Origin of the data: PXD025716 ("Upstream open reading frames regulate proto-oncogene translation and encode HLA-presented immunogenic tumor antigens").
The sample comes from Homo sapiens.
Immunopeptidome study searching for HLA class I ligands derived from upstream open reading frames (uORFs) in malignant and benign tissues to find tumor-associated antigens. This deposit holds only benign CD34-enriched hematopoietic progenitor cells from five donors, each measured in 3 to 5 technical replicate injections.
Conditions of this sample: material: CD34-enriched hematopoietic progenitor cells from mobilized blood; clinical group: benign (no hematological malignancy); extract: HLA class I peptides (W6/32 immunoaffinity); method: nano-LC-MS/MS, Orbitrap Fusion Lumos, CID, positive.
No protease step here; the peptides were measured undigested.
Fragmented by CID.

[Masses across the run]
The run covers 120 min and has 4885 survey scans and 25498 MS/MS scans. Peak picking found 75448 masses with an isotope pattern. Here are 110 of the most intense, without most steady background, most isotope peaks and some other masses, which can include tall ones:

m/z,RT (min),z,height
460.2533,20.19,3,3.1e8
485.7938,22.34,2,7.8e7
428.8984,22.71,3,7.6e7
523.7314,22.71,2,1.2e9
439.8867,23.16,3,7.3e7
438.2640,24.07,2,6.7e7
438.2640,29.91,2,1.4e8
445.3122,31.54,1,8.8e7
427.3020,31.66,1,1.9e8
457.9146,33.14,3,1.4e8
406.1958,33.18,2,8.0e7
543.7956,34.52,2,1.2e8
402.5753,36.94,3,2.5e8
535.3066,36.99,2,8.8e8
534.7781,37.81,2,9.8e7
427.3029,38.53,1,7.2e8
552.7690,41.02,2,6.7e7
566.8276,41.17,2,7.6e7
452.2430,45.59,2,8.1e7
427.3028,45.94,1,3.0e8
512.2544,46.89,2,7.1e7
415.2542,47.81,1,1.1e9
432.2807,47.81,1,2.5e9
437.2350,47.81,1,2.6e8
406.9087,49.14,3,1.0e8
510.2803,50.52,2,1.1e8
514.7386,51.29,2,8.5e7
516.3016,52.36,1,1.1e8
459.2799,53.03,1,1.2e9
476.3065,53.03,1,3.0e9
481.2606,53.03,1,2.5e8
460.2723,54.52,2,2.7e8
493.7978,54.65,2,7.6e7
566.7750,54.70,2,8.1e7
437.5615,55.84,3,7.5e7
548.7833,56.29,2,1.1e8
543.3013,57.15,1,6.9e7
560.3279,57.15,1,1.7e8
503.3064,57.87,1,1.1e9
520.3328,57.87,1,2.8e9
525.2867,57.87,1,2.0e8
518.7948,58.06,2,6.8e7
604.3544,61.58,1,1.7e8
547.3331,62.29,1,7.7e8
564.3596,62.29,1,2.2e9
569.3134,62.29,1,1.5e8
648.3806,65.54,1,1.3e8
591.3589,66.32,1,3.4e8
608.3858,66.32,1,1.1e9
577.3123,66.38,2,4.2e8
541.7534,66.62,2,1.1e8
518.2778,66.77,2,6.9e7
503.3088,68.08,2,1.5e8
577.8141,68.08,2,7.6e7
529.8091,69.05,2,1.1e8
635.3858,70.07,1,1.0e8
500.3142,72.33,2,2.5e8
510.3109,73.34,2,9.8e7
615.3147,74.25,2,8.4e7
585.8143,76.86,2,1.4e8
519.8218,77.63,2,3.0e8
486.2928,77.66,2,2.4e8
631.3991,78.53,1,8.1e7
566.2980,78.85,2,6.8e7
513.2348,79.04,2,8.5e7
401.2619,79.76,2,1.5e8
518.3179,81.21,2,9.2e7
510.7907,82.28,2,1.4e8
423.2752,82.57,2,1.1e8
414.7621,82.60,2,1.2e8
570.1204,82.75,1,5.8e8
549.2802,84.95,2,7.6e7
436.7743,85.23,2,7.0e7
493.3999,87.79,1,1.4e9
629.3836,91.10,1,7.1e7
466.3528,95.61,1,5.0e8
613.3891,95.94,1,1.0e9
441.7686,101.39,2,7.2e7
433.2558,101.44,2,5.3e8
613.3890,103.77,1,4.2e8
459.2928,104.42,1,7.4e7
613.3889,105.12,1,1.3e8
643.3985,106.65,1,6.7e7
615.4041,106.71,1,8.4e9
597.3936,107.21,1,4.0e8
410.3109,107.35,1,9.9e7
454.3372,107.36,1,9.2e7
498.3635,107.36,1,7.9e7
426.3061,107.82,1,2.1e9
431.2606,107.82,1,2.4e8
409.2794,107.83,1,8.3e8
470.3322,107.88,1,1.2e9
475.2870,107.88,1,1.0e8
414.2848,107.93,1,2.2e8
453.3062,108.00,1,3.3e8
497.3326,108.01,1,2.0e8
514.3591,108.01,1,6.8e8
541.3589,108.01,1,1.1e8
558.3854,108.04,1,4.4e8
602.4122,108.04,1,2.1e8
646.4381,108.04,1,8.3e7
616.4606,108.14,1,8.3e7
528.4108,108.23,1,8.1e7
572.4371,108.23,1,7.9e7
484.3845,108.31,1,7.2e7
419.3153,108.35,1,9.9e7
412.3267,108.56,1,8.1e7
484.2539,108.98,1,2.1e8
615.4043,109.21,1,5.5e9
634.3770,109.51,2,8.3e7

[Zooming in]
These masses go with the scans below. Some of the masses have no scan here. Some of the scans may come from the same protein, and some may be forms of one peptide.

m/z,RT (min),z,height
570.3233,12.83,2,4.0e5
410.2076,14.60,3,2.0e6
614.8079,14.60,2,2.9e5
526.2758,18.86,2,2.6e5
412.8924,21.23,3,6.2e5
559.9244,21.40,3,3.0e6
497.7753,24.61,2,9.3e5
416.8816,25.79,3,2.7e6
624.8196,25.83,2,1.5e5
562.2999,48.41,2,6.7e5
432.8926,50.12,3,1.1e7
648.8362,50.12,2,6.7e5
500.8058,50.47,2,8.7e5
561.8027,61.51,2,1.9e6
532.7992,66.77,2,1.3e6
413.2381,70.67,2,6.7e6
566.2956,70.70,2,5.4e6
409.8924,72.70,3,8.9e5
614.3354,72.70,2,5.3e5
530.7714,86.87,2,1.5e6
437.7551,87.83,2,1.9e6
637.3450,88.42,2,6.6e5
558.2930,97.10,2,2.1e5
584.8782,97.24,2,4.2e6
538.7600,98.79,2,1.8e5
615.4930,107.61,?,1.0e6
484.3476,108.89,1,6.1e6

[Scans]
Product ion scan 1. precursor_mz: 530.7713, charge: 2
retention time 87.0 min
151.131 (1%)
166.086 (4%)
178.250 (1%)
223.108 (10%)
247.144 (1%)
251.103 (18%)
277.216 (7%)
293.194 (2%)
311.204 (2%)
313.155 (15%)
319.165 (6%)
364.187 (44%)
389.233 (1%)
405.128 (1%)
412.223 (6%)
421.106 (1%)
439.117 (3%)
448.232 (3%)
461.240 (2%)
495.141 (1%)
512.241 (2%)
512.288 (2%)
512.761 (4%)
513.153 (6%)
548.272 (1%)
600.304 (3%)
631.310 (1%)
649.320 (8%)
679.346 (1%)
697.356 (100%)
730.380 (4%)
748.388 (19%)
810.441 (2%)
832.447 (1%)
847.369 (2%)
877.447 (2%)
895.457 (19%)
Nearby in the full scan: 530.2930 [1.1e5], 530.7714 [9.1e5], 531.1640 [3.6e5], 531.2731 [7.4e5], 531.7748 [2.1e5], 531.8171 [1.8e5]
Sequence: SYIPSTVFF
Posterior probability: 99%
Assigned peaks:
- 166.086: y1+
- 313.155: y2+
- 412.223: y3+
- 600.304: y5+
- 697.356: y6+
- 810.441: y7+
- 251.103: b2+
- 364.187: b3+
- 461.240: b4+
- 548.272: b5+
- 649.320: b6+
- 748.388: b7+
- 895.457: b8+
- 679.346: y6-H2O+
- 631.310: b6-H2O+
- 730.380: b7-H2O+
- 877.447: b8-H2O+
- 223.108: a2+
- 247.144: VF internal

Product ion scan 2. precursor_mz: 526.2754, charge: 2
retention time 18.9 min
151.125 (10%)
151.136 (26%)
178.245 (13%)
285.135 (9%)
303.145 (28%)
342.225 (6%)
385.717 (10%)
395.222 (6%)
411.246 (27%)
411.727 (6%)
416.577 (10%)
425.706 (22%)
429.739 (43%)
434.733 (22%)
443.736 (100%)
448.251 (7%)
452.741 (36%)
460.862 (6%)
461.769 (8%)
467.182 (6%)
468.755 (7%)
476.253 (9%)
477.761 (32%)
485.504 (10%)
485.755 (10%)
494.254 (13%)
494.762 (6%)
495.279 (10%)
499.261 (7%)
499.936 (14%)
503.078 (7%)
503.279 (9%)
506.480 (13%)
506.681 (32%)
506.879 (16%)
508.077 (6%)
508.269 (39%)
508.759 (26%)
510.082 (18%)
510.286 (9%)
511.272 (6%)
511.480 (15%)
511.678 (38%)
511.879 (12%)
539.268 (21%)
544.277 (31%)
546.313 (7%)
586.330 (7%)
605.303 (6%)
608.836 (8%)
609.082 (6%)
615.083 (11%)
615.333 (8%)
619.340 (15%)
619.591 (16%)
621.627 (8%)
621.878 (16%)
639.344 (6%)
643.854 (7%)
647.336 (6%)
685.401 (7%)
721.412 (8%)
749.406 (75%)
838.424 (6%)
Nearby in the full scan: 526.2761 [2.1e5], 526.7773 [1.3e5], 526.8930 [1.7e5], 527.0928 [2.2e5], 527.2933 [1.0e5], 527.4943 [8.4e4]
Sequence: GRHSTPLHF
Posterior probability: 98%
Assigned peaks:
- 303.145: y2+
- 838.424: y7+
- 539.268: b5+
- 749.406: b7+
- 443.736: b8++
- 285.135: y2-H2O+
- 434.733: b8-H2O++
- 511.272: a5+
- 721.412: a7+

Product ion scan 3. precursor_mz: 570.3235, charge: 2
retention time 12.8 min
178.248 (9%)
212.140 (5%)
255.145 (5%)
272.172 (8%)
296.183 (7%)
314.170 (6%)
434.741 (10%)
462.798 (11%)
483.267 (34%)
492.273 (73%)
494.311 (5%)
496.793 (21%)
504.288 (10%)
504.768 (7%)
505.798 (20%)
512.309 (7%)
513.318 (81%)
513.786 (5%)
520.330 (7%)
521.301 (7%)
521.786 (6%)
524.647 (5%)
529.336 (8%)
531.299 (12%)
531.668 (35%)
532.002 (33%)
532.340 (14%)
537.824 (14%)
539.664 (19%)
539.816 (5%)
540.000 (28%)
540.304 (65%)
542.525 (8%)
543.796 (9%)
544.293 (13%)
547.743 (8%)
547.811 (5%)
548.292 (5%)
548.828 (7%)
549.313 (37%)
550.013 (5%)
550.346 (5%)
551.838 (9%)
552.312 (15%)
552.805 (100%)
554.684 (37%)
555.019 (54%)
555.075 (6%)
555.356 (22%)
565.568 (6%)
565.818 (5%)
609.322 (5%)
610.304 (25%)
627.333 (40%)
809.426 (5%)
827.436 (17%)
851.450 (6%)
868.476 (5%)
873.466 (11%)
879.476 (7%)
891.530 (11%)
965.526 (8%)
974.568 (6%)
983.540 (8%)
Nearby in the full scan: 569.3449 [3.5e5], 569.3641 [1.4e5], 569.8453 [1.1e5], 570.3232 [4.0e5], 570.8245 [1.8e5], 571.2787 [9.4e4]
Sequence: RRQAELNPR
Posterior probability: 98%
Assigned peaks:
- 272.172: y2+
- 827.436: y7+
- 983.540: y8+
- 492.273: y8++
- 512.309: b4+
- 868.476: b7+
- 434.741: b7++
- 965.526: b8+
- 483.267: b8++
- 255.145: y2-NH3+
- 809.426: y7-H2O+
- 296.183: b2-NH3+
- 851.450: b7-NH3+

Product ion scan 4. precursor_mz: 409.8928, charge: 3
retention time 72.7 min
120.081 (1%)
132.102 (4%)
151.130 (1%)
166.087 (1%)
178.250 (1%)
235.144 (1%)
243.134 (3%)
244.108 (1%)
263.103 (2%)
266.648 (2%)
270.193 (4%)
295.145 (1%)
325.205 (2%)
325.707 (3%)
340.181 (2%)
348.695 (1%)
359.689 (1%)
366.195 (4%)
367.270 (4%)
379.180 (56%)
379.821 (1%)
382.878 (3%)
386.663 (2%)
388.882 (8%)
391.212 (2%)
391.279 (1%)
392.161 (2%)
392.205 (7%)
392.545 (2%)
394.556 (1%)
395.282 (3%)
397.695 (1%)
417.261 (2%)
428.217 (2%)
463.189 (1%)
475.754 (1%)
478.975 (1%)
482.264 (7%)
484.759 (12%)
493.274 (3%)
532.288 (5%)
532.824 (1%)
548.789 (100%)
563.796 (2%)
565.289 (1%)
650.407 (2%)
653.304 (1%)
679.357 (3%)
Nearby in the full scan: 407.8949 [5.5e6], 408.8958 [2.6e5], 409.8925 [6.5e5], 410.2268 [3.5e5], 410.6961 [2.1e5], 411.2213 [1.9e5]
Sequence: RLFDWHIQL
Posterior probability: 99%
Assigned peaks:
- 132.102: y1+
- 348.695: y5++
- 270.193: b2+
- 417.261: b3+
- 532.288: b4+
- 266.648: b4++
- 359.689: b5++
- 428.217: b6++
- 484.759: b7++
- 548.789: b8++
- 243.134: y2-NH3+
- 493.274: y4-NH3+
- 679.357: y5-NH3+
- 340.181: y5-NH3++
- 397.695: y6-NH3++
- 475.754: b7-H2O++
- 263.103: FD internal
- 565.289: WHIQ internal
- 120.081: imm F

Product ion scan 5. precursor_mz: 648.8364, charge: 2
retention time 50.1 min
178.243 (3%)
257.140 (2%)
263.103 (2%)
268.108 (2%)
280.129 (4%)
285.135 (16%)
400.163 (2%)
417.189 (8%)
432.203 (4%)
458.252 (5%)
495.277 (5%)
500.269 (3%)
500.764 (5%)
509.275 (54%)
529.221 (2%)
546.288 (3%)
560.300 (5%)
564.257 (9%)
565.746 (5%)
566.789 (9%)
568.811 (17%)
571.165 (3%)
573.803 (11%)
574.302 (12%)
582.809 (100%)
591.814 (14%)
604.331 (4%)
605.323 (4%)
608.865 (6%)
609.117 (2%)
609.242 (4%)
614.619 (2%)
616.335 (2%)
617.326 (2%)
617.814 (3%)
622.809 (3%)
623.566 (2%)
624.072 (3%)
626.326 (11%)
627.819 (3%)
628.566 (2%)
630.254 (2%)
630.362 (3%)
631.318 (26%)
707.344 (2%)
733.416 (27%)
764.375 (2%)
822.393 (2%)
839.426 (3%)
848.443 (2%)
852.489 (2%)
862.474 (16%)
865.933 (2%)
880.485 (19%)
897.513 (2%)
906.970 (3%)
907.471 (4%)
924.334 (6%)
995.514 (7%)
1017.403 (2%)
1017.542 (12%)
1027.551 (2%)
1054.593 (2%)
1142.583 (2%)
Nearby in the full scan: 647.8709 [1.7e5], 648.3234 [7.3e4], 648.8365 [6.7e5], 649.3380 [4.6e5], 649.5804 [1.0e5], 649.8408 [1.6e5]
Sequence: GPFRFKFHFN
Posterior probability: 99%
Assigned peaks:
- 280.129: y2+
- 417.189: y3+
- 564.257: y4+
- 839.426: y6+
- 995.514: y7+
- 1142.583: y8+
- 458.252: b4+
- 605.323: b5+
- 733.416: b6+
- 880.485: b7+
- 1017.542: b8+
- 509.275: b8++
- 582.809: b9++
- 263.103: y2-NH3+
- 400.163: y3-NH3+
- 822.393: y6-NH3+
- 862.474: b7-H2O+
- 500.269: b8-H2O++
- 500.764: b8-NH3++
- 573.803: b9-H2O++
- 574.302: b9-NH3++
- 852.489: a7+
- 257.140: FH-CO internal
- 285.135: FH internal
- 432.203: FHF internal
- 560.300: FKFH internal

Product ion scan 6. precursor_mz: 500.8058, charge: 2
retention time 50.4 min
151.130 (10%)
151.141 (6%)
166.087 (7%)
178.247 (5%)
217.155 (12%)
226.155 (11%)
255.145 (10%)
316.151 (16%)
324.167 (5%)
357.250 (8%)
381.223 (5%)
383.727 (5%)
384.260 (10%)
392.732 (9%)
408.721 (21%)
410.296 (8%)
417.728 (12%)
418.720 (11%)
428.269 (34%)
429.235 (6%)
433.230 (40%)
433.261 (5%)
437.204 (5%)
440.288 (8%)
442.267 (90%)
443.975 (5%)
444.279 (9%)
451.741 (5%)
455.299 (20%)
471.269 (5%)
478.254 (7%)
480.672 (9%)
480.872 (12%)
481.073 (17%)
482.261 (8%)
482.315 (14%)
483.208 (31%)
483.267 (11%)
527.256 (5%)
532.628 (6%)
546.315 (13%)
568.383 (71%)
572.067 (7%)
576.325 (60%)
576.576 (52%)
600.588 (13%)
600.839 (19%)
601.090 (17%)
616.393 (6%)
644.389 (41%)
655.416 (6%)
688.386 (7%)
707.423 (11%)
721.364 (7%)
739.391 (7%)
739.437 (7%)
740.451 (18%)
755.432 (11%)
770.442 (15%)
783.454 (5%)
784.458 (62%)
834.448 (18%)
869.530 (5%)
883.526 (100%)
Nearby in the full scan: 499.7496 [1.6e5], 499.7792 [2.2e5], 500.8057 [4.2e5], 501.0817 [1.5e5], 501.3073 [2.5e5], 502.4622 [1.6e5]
Sequence: KLAAAISEVV
Posterior probability: 99%
Assigned peaks:
- 217.155: y2+
- 433.230: y4+
- 546.315: y5+
- 688.386: y7+
- 384.260: b4+
- 455.299: b5+
- 568.383: b6+
- 655.416: b7+
- 784.458: b8+
- 392.732: b8++
- 883.526: b9+
- 442.267: b9++
- 383.727: b8-H2O++
- 433.261: b9-H2O++
- 316.151: SEV internal
- 429.235: ISEV internal

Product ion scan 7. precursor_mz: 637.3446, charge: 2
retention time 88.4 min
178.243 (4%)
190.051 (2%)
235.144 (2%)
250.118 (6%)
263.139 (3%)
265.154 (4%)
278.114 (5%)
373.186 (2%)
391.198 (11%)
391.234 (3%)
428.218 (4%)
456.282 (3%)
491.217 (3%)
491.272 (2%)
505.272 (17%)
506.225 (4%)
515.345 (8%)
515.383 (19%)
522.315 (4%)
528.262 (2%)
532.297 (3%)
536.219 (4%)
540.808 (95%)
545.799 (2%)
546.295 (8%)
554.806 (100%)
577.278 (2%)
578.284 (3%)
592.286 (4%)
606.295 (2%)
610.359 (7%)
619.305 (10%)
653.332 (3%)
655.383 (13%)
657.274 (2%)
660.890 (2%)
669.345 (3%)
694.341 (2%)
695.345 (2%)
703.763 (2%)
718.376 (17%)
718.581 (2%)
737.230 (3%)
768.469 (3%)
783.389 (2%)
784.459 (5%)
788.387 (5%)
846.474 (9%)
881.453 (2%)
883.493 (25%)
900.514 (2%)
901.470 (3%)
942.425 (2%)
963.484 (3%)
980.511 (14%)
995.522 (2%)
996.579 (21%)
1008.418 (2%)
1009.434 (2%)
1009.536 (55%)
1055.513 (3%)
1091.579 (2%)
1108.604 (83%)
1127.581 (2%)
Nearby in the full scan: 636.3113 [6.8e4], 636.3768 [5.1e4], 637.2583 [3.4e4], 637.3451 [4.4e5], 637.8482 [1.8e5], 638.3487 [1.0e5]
Sequence: NYIDIVKYVF
Posterior probability: 99%
Assigned peaks:
- 265.154: y2+
- 428.218: y3+
- 655.383: y5+
- 768.469: y6+
- 883.493: y7+
- 996.579: y8+
- 278.114: b2+
- 391.198: b3+
- 506.225: b4+
- 619.305: b5+
- 718.376: b6+
- 846.474: b7+
- 1009.536: b8+
- 505.272: b8++
- 1108.604: b9+
- 554.806: b9++
- 373.186: b3-H2O+
- 1091.579: b9-NH3+
- 545.799: b9-H2O++
- 546.295: b9-NH3++
- 250.118: a2+
- 235.144: YV-CO internal
- 263.139: YV internal
- 391.234: VKY internal
- 456.282: DIVK internal

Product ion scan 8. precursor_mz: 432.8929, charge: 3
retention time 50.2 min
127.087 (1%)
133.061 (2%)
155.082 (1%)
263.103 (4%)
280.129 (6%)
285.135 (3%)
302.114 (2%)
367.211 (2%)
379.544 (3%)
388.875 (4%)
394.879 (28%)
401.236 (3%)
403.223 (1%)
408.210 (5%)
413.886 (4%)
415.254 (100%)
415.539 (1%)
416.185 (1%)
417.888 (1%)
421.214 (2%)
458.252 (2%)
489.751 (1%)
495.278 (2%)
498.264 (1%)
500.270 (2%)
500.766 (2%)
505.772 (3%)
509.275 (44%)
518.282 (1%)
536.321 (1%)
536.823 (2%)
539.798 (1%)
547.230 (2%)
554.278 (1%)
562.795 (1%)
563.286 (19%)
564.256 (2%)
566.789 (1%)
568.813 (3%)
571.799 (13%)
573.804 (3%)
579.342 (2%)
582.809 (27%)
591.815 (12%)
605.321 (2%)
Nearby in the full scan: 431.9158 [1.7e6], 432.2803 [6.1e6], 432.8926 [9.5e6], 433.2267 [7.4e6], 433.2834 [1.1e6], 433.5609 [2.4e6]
The same neutral mass as scan 5, in a different charge state and at about the same time. Recurring here: that scan's b4+, b5+, b8++, b9++, y2+ and y4+.
Sequence: GPFRFKFHFN
Posterior probability: 99%
Assigned peaks:
- 133.061: y1+
- 280.129: y2+
- 564.256: y4+
- 498.264: y7++
- 571.799: y8++
- 413.886: y9+++
- 155.082: b2+
- 458.252: b4+
- 605.321: b5+
- 367.211: b6++
- 509.275: b8++
- 582.809: b9++
- 263.103: y2-NH3+
- 547.230: y4-NH3+
- 489.751: y7-NH3++
- 563.286: y8-NH3++
- 500.270: b8-H2O++
- 500.766: b8-NH3++
- 573.804: b9-H2O++
- 127.087: a2+
- 285.135: FH internal
- 579.342: FRFK internal

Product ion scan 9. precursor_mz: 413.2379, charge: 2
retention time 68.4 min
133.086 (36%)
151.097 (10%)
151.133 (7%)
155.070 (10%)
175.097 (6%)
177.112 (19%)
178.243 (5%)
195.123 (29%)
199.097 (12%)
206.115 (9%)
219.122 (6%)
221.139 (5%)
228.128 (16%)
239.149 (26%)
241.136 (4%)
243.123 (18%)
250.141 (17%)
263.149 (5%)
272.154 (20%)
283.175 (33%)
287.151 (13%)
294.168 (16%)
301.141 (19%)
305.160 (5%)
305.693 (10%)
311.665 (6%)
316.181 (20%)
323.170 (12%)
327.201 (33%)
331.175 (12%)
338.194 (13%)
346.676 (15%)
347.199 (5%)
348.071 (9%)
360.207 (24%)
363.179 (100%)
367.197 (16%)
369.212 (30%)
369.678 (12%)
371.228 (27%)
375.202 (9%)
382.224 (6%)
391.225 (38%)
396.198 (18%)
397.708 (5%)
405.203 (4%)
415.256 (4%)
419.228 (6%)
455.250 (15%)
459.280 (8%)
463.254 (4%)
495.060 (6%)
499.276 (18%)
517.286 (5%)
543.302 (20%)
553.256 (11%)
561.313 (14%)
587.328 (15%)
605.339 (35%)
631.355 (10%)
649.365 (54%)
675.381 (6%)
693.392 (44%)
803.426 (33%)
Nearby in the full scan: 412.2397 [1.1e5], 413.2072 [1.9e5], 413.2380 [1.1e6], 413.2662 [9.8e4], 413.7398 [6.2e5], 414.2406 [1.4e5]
Sequence: unknown

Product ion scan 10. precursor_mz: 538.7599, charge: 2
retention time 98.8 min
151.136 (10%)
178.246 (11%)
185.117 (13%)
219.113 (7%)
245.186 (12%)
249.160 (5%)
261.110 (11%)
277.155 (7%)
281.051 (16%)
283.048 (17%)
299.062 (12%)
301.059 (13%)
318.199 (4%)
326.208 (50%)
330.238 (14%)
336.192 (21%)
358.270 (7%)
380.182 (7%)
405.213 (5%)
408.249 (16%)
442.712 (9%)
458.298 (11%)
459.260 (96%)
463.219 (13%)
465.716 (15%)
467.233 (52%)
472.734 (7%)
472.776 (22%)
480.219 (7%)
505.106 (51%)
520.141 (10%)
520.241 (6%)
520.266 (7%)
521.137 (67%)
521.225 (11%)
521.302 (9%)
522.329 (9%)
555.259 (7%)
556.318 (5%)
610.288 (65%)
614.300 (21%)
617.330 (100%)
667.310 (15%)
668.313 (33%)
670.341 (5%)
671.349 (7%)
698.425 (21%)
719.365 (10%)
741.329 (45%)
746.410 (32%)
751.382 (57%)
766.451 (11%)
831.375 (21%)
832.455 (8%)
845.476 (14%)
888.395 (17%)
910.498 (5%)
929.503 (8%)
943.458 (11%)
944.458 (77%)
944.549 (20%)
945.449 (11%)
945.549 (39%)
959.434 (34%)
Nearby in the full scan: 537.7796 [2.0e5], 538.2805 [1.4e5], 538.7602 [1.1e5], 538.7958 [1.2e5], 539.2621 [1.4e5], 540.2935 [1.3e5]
Sequence: ALDYFMFAV
Posterior probability: 99%
Assigned peaks:
- 336.192: y3+
- 467.233: y4+
- 614.300: y5+
- 463.219: b4+
- 610.288: b5+
- 741.329: b6+
- 888.395: b7+
- 959.434: b8+
Looks chimeric with: AYGLDFYIL/2 at m/z 537.78, with y2+ 245.186, b4+ 405.213, y3+ 408.249, b5+ 520.241, b6+ 667.310, y5+ 670.341, b8+ 943.458

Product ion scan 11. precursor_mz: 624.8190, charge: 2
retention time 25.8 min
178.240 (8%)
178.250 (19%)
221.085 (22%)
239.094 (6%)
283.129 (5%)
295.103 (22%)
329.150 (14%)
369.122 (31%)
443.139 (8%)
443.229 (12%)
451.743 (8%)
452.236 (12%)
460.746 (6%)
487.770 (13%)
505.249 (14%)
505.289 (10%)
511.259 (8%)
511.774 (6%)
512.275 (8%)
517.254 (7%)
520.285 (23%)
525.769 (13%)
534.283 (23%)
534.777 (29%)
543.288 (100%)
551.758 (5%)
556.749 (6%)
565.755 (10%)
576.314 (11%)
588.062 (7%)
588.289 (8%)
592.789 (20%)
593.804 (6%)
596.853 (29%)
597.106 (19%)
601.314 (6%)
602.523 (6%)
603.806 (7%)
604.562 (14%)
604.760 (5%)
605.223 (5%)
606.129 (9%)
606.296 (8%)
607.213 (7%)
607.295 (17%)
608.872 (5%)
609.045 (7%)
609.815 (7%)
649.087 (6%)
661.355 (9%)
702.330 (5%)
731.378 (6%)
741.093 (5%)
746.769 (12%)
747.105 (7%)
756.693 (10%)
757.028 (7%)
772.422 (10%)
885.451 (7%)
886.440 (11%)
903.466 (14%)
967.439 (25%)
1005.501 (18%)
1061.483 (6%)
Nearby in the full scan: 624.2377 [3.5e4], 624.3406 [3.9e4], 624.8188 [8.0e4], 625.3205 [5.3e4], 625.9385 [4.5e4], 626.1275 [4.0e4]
Sequence: SRFRNKMFY
Posterior probability: 99%
Assigned peaks:
- 329.150: y2+
- 588.289: y4+
- 702.330: y5+
- 1005.501: y7+
- 661.355: b5+
- 460.746: b7++
- 534.283: b8++
- 772.422: b6-NH3+
- 903.466: b7-NH3+
- 451.743: b7-H2O++
- 452.236: b7-NH3++
- 525.769: b8-NH3++

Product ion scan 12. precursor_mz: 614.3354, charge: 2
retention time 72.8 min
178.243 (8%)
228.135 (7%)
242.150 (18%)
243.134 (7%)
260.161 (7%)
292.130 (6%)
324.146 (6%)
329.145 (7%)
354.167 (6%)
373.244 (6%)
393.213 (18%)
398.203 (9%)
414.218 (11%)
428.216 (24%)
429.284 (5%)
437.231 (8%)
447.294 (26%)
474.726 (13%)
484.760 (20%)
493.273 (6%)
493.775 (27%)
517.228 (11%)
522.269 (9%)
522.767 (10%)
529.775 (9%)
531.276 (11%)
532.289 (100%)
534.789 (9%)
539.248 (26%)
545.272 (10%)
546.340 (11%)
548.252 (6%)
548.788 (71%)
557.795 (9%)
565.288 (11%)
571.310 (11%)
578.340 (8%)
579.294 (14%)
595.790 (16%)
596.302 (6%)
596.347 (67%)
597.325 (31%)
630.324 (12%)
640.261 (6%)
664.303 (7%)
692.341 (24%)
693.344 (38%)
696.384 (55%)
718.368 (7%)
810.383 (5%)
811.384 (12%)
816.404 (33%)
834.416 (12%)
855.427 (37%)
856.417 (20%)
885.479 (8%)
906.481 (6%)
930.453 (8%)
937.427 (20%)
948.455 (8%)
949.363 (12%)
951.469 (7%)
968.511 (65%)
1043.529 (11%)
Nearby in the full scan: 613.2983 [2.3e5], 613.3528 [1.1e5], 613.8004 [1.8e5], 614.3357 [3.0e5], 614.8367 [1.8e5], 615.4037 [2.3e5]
The same neutral mass as scan 4, in a different charge state and at about the same time. Recurring here: that scan's b4+, b6++, b7++ and b8++.
Sequence: RLFDWHIQL
Posterior probability: 99%
Assigned peaks:
- 260.161: y2+
- 373.244: y3+
- 696.384: y5+
- 532.289: b4+
- 718.368: b5+
- 855.427: b6+
- 428.216: b6++
- 968.511: b7+
- 484.760: b7++
- 548.788: b8++
- 242.150: y2-H2O+
- 243.134: y2-NH3+
- 493.273: y4-NH3+
- 437.231: WHI internal
- 565.288: WHIQ internal

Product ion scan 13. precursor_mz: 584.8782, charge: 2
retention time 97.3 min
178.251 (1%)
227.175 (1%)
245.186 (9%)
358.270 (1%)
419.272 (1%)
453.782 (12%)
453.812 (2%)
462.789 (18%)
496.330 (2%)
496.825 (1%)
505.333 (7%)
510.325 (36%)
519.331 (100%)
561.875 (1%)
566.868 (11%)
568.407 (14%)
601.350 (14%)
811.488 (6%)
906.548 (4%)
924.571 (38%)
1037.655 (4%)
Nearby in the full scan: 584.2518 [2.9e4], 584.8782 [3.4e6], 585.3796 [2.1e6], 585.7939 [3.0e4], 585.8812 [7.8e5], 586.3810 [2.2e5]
Sequence: MRLSLPLLLL
Posterior probability: 90%
Assigned peaks:
- 245.186: y2+
- 358.270: y3+
- 568.407: y5+
- 601.350: b5+
- 811.488: b7+
- 924.571: b8+
- 462.789: b8++
- 1037.655: b9+
- 519.331: b9++
- 227.175: y2-H2O+
- 453.782: b8-H2O++
- 510.325: b9-H2O++

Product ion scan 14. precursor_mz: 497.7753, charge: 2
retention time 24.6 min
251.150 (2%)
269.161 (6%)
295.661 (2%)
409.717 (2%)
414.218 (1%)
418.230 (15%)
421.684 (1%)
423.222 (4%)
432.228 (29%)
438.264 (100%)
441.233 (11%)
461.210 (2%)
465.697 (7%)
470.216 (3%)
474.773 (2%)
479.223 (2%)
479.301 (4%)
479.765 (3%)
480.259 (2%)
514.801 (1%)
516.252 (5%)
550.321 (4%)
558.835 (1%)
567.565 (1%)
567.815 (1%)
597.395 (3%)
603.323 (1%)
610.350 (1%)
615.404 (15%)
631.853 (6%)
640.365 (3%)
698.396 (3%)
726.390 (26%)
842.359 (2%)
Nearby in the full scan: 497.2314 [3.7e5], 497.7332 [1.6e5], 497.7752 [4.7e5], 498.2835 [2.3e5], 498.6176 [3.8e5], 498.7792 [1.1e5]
Sequence: GRNSTPLHL
Posterior probability: 90%
Assigned peaks:
- 269.161: y2+
- 479.301: y4+
- 516.252: b5+
- 726.390: b7+
- 432.228: b8++
- 251.150: y2-H2O+
- 423.222: b8-H2O++
- 698.396: a7+

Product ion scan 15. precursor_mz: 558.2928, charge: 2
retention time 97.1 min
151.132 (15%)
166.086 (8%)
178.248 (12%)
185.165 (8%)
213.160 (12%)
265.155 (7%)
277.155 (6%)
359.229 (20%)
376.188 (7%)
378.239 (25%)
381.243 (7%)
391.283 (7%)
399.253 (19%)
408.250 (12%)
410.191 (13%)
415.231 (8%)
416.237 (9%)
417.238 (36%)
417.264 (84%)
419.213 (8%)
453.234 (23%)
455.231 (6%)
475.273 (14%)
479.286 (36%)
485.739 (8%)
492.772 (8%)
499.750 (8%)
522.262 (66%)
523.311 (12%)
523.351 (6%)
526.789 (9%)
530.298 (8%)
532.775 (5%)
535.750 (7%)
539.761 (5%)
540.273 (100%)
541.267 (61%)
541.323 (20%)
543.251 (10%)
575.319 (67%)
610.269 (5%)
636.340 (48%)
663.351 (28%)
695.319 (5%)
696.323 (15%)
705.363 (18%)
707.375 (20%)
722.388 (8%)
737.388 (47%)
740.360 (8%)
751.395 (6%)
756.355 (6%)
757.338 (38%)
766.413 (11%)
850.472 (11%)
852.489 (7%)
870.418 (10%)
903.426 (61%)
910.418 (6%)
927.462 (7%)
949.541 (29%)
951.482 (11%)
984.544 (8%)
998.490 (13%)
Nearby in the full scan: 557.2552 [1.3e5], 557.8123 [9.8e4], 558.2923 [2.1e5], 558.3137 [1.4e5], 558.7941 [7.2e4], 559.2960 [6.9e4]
Sequence: IYVAGAFDLF
Posterior probability: 90%
Assigned peaks:
- 166.086: y1+
- 541.267: y4+
- 740.360: y7+
- 277.155: b2+
- 575.319: b6+
- 722.388: b7+
- 376.188: y3-H2O+
Looks chimeric with: VYPLYTIVF/2 at m/z 557.81, with y2+ 265.155, y3+ 378.239, y4+ 479.286, b5+ 636.340, b6+ 737.388, b7+ 850.472, y7+ 852.489, b8+ 949.541

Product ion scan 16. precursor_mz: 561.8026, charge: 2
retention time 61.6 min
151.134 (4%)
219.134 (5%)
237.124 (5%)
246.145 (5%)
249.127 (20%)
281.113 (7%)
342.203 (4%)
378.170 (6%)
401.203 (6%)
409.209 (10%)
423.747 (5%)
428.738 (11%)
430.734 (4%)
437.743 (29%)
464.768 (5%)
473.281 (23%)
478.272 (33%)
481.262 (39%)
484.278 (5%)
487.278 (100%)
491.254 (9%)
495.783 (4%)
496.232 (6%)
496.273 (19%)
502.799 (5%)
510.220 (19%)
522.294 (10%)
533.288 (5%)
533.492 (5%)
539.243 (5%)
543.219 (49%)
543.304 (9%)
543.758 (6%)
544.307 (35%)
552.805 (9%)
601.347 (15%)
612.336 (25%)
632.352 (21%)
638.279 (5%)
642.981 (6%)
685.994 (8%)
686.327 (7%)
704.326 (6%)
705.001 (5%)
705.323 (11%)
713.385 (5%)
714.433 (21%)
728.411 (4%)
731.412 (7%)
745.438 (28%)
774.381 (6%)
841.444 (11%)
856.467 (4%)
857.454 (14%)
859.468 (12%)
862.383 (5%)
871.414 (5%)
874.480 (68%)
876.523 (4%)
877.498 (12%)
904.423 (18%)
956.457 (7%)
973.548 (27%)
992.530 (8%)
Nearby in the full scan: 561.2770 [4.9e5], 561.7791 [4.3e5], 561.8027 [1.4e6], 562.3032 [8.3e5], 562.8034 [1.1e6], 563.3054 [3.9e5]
Sequence: QRTFVLEVM
Posterior probability: 99%
Assigned peaks:
- 249.127: y2+
- 378.170: y3+
- 491.254: y4+
- 533.288: b4+
- 632.352: b5+
- 745.438: b6+
- 874.480: b7+
- 437.743: b7++
- 973.548: b8+
- 487.278: b8++
- 728.411: b6-NH3+
- 856.467: b7-H2O+
- 857.454: b7-NH3+
- 428.738: b7-H2O++
- 478.272: b8-H2O++
- 342.203: VLE internal
Looks chimeric with: QELLQTQDF/2 at m/z 561.28, with y2+ 281.113, b4+ 484.278, y4+ 510.220, b5+ 612.336, y5+ 638.279, b6+ 713.385, b7+ 841.444

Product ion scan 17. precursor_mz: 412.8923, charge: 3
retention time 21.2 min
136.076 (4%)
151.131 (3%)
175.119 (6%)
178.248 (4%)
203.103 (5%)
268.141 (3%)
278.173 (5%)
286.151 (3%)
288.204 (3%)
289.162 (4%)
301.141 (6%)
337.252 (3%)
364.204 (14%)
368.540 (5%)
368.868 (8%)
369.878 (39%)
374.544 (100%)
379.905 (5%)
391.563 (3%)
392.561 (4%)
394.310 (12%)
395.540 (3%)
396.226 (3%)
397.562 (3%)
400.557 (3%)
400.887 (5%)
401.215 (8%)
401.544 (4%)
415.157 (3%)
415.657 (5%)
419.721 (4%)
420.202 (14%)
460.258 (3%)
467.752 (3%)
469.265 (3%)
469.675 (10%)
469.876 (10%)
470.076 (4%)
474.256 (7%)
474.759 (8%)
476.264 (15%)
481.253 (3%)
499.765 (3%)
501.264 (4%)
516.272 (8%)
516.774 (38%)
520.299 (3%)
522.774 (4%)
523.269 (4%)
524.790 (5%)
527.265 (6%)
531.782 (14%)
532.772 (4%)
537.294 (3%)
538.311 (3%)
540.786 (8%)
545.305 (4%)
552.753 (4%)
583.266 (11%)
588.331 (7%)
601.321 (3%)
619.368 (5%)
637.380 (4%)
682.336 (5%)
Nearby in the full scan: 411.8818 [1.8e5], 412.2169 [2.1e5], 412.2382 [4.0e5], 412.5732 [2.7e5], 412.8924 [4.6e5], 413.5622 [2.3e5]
Sequence: ERIRVYMNR
Posterior probability: 99%
Assigned peaks:
- 175.119: y1+
- 289.162: y2+
- 420.202: y3+
- 583.266: y4+
- 682.336: y5+
- 419.721: y6++
- 476.264: y7++
- 369.878: y8+++
- 286.151: b2+
- 278.173: b4++
- 474.759: b7++
- 531.782: b8++
- 467.752: y7-NH3++
- 268.141: b2-H2O+
- 538.311: b4-NH3+
- 637.380: b5-NH3+
- 522.774: b8-H2O++
- 523.269: b8-NH3++
- 136.076: imm Y

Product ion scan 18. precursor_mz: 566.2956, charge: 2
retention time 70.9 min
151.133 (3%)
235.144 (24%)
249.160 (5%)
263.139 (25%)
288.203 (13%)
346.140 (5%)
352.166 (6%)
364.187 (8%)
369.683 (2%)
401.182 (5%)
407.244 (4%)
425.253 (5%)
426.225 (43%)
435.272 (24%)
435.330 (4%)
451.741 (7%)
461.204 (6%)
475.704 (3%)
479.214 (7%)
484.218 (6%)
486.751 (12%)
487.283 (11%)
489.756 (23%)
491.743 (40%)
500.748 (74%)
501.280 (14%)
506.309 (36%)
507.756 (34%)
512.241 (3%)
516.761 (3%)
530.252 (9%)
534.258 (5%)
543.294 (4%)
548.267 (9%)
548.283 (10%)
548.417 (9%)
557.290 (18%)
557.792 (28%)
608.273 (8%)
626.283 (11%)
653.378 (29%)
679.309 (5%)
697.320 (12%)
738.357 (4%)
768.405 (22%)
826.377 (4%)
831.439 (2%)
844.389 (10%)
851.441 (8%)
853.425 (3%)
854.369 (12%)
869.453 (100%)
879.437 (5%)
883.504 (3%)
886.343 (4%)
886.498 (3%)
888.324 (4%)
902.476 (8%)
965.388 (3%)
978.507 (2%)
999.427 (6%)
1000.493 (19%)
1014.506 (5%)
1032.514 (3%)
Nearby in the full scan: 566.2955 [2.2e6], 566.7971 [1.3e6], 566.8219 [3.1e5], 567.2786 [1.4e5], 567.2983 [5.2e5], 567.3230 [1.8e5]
Sequence: VYTDFAFRI
Posterior probability: 99%
Assigned peaks:
- 288.203: y2+
- 435.272: y3+
- 506.309: y4+
- 653.378: y5+
- 768.405: y6+
- 869.453: y7+
- 1032.514: y8+
- 516.761: y8++
- 263.139: b2+
- 364.187: b3+
- 479.214: b4+
- 626.283: b5+
- 697.320: b6+
- 844.389: b7+
- 1000.493: b8+
- 500.748: b8++
- 851.441: y7-H2O+
- 426.225: y7-H2O++
- 1014.506: y8-H2O+
- 507.756: y8-H2O++
- 461.204: b4-H2O+
- 608.273: b5-H2O+
- 679.309: b6-H2O+
- 826.377: b7-H2O+
- 491.743: b8-H2O++
- 235.144: a2+
- 557.290: parent-H2O++

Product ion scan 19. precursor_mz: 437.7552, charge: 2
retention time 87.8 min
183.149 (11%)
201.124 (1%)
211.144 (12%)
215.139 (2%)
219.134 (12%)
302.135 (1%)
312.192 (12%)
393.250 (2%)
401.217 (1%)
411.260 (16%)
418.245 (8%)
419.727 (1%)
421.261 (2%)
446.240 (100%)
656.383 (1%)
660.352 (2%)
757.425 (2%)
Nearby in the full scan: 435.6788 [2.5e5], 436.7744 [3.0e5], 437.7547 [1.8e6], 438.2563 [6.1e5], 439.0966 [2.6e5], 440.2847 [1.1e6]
Sequence: GAFGLPITV
Posterior probability: 90%
Assigned peaks:
- 219.134: y2+
- 446.240: b5+
- 656.383: b7+
- 757.425: b8+
- 201.124: y2-H2O+
- 411.260: y4-H2O+
- 418.245: a5+
- 183.149: LP-CO internal
- 211.144: LP internal
- 215.139: IT internal
- 312.192: PIT internal

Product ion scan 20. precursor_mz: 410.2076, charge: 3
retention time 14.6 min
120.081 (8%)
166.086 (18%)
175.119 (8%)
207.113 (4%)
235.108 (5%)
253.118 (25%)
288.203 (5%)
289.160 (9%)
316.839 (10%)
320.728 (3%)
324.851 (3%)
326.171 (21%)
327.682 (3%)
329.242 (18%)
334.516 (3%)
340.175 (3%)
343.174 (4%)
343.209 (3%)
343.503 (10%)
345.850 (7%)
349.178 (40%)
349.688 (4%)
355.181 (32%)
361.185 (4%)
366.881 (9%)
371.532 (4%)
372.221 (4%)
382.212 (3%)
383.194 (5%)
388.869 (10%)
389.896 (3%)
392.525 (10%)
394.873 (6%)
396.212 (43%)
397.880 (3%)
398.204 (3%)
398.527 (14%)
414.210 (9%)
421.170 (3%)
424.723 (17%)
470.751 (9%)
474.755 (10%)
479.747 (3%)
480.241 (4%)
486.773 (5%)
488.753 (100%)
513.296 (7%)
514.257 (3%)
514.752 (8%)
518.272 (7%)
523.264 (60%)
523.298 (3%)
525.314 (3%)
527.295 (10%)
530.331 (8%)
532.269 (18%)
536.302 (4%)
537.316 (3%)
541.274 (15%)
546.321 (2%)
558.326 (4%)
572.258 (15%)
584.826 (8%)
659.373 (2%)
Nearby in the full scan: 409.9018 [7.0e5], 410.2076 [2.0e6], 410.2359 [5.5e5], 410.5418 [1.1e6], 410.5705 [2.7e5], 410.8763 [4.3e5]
Sequence: RRGHFHGQSF
Posterior probability: 99%
Assigned peaks:
- 166.086: y1+
- 253.118: y2+
- 327.682: b5++
- 396.212: b6++
- 424.723: b7++
- 488.753: b8++
- 532.269: b9++
- 235.108: y2-H2O+
- 421.170: y4-NH3+
- 479.747: b8-H2O++
- 480.241: b8-NH3++
- 523.264: b9-H2O++
- 120.081: imm F

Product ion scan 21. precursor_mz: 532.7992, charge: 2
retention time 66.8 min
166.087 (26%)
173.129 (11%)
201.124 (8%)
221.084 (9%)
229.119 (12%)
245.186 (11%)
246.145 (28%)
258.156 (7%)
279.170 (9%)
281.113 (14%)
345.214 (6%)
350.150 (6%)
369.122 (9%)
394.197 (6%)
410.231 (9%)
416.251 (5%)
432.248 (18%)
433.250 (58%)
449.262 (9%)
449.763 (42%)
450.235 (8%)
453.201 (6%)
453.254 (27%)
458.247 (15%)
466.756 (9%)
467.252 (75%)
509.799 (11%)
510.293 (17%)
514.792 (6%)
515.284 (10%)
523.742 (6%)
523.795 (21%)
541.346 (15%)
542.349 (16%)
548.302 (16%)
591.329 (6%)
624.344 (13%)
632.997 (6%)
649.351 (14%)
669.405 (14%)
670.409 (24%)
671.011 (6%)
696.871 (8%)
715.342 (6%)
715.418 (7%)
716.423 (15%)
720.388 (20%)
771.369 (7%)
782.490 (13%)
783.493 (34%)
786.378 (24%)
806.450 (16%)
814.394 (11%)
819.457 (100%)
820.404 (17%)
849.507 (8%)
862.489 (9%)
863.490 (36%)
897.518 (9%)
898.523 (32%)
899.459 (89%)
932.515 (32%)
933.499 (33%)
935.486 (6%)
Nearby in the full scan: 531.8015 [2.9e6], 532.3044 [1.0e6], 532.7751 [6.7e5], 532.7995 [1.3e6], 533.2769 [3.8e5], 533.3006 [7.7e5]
Sequence: MRFLTAVNL
Posterior probability: 99%
Assigned peaks:
- 246.145: y2+
- 345.214: y3+
- 416.251: y4+
- 548.302: b4+
- 649.351: b5+
- 720.388: b6+
- 819.457: b7+
- 410.231: b7++
- 933.499: b8+
- 467.252: b8++
- 229.119: y2-NH3+
- 458.247: b8-H2O++
- 523.795: parent-H2O++

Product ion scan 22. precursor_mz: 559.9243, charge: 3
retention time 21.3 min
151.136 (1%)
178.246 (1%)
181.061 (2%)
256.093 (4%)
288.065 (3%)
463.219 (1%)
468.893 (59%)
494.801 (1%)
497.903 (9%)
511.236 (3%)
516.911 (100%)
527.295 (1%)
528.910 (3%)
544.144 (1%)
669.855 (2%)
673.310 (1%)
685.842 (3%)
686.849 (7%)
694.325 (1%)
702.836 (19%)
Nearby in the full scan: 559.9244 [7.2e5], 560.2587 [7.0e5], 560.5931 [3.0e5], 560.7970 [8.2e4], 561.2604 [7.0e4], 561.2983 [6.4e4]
Sequence: unidentified

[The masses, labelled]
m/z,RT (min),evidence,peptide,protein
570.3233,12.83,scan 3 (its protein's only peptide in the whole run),RRQAELNPR,CTF1 (rests on one peptide)
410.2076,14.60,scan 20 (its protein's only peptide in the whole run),RRGHFHGQSF,PILRB (rests on one peptide)
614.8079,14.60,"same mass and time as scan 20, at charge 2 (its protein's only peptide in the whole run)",RRGHFHGQSF,PILRB (rests on one peptide)
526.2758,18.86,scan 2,GRHSTPLHF,TNKS
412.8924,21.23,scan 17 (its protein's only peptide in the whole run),ERIRVYMNR,C1D (rests on one peptide)
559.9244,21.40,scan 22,unknown,-
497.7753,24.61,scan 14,GRNSTPLHL,TNKS
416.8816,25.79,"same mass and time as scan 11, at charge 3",SRFRNKMFY,DGKZ (or a close relative)
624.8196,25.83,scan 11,SRFRNKMFY,DGKZ (or a close relative)
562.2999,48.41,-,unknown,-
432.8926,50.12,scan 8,GPFRFKFHFN,DNAJC3
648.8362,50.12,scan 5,GPFRFKFHFN,DNAJC3
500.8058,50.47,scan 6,KLAAAISEVV,CAST
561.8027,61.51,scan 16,QRTFVLEVM,PFKP (or a close relative)
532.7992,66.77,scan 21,MRFLTAVNL,GSTK1
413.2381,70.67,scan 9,"likely a PEG-type polymer or detergent, in a series with steps of C2H4O",-
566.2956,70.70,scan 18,VYTDFAFRI,NOL9
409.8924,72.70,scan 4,RLFDWHIQL,SYNE1
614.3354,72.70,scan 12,RLFDWHIQL,SYNE1
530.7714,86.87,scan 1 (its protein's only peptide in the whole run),SYIPSTVFF,TXNL4B (rests on one peptide)
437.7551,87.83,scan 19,GAFGLPITV,GSTK1
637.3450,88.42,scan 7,NYIDIVKYVF,NOL9
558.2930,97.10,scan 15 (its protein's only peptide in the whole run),IYVAGAFDLF,PCYT2 (rests on one peptide)
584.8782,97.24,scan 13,MRLSLPLLLL,MZB1
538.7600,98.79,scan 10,ALDYFMFAV,OGFR
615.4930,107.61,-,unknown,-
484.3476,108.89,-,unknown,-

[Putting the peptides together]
- Scans 2 and 14: 2 peptides of Poly [ADP-ribose] polymerase tankyrase-1 (TNKS, O95271). These scans cover residues 682-690 and 835-843 of its 1327 residues.
- Scans 7 and 18: 2 peptides of Polynucleotide 5'-hydroxyl-kinase NOL9 (NOL9, Q5SY16). These scans cover residues 385-394 and 499-507 of its 702 residues.
- Scans 19 and 21: 2 peptides of Glutathione S-transferase kappa 1 (GSTK1, Q9Y2Q3). These scans cover residues 100-108 and 179-187 of its 226 residues.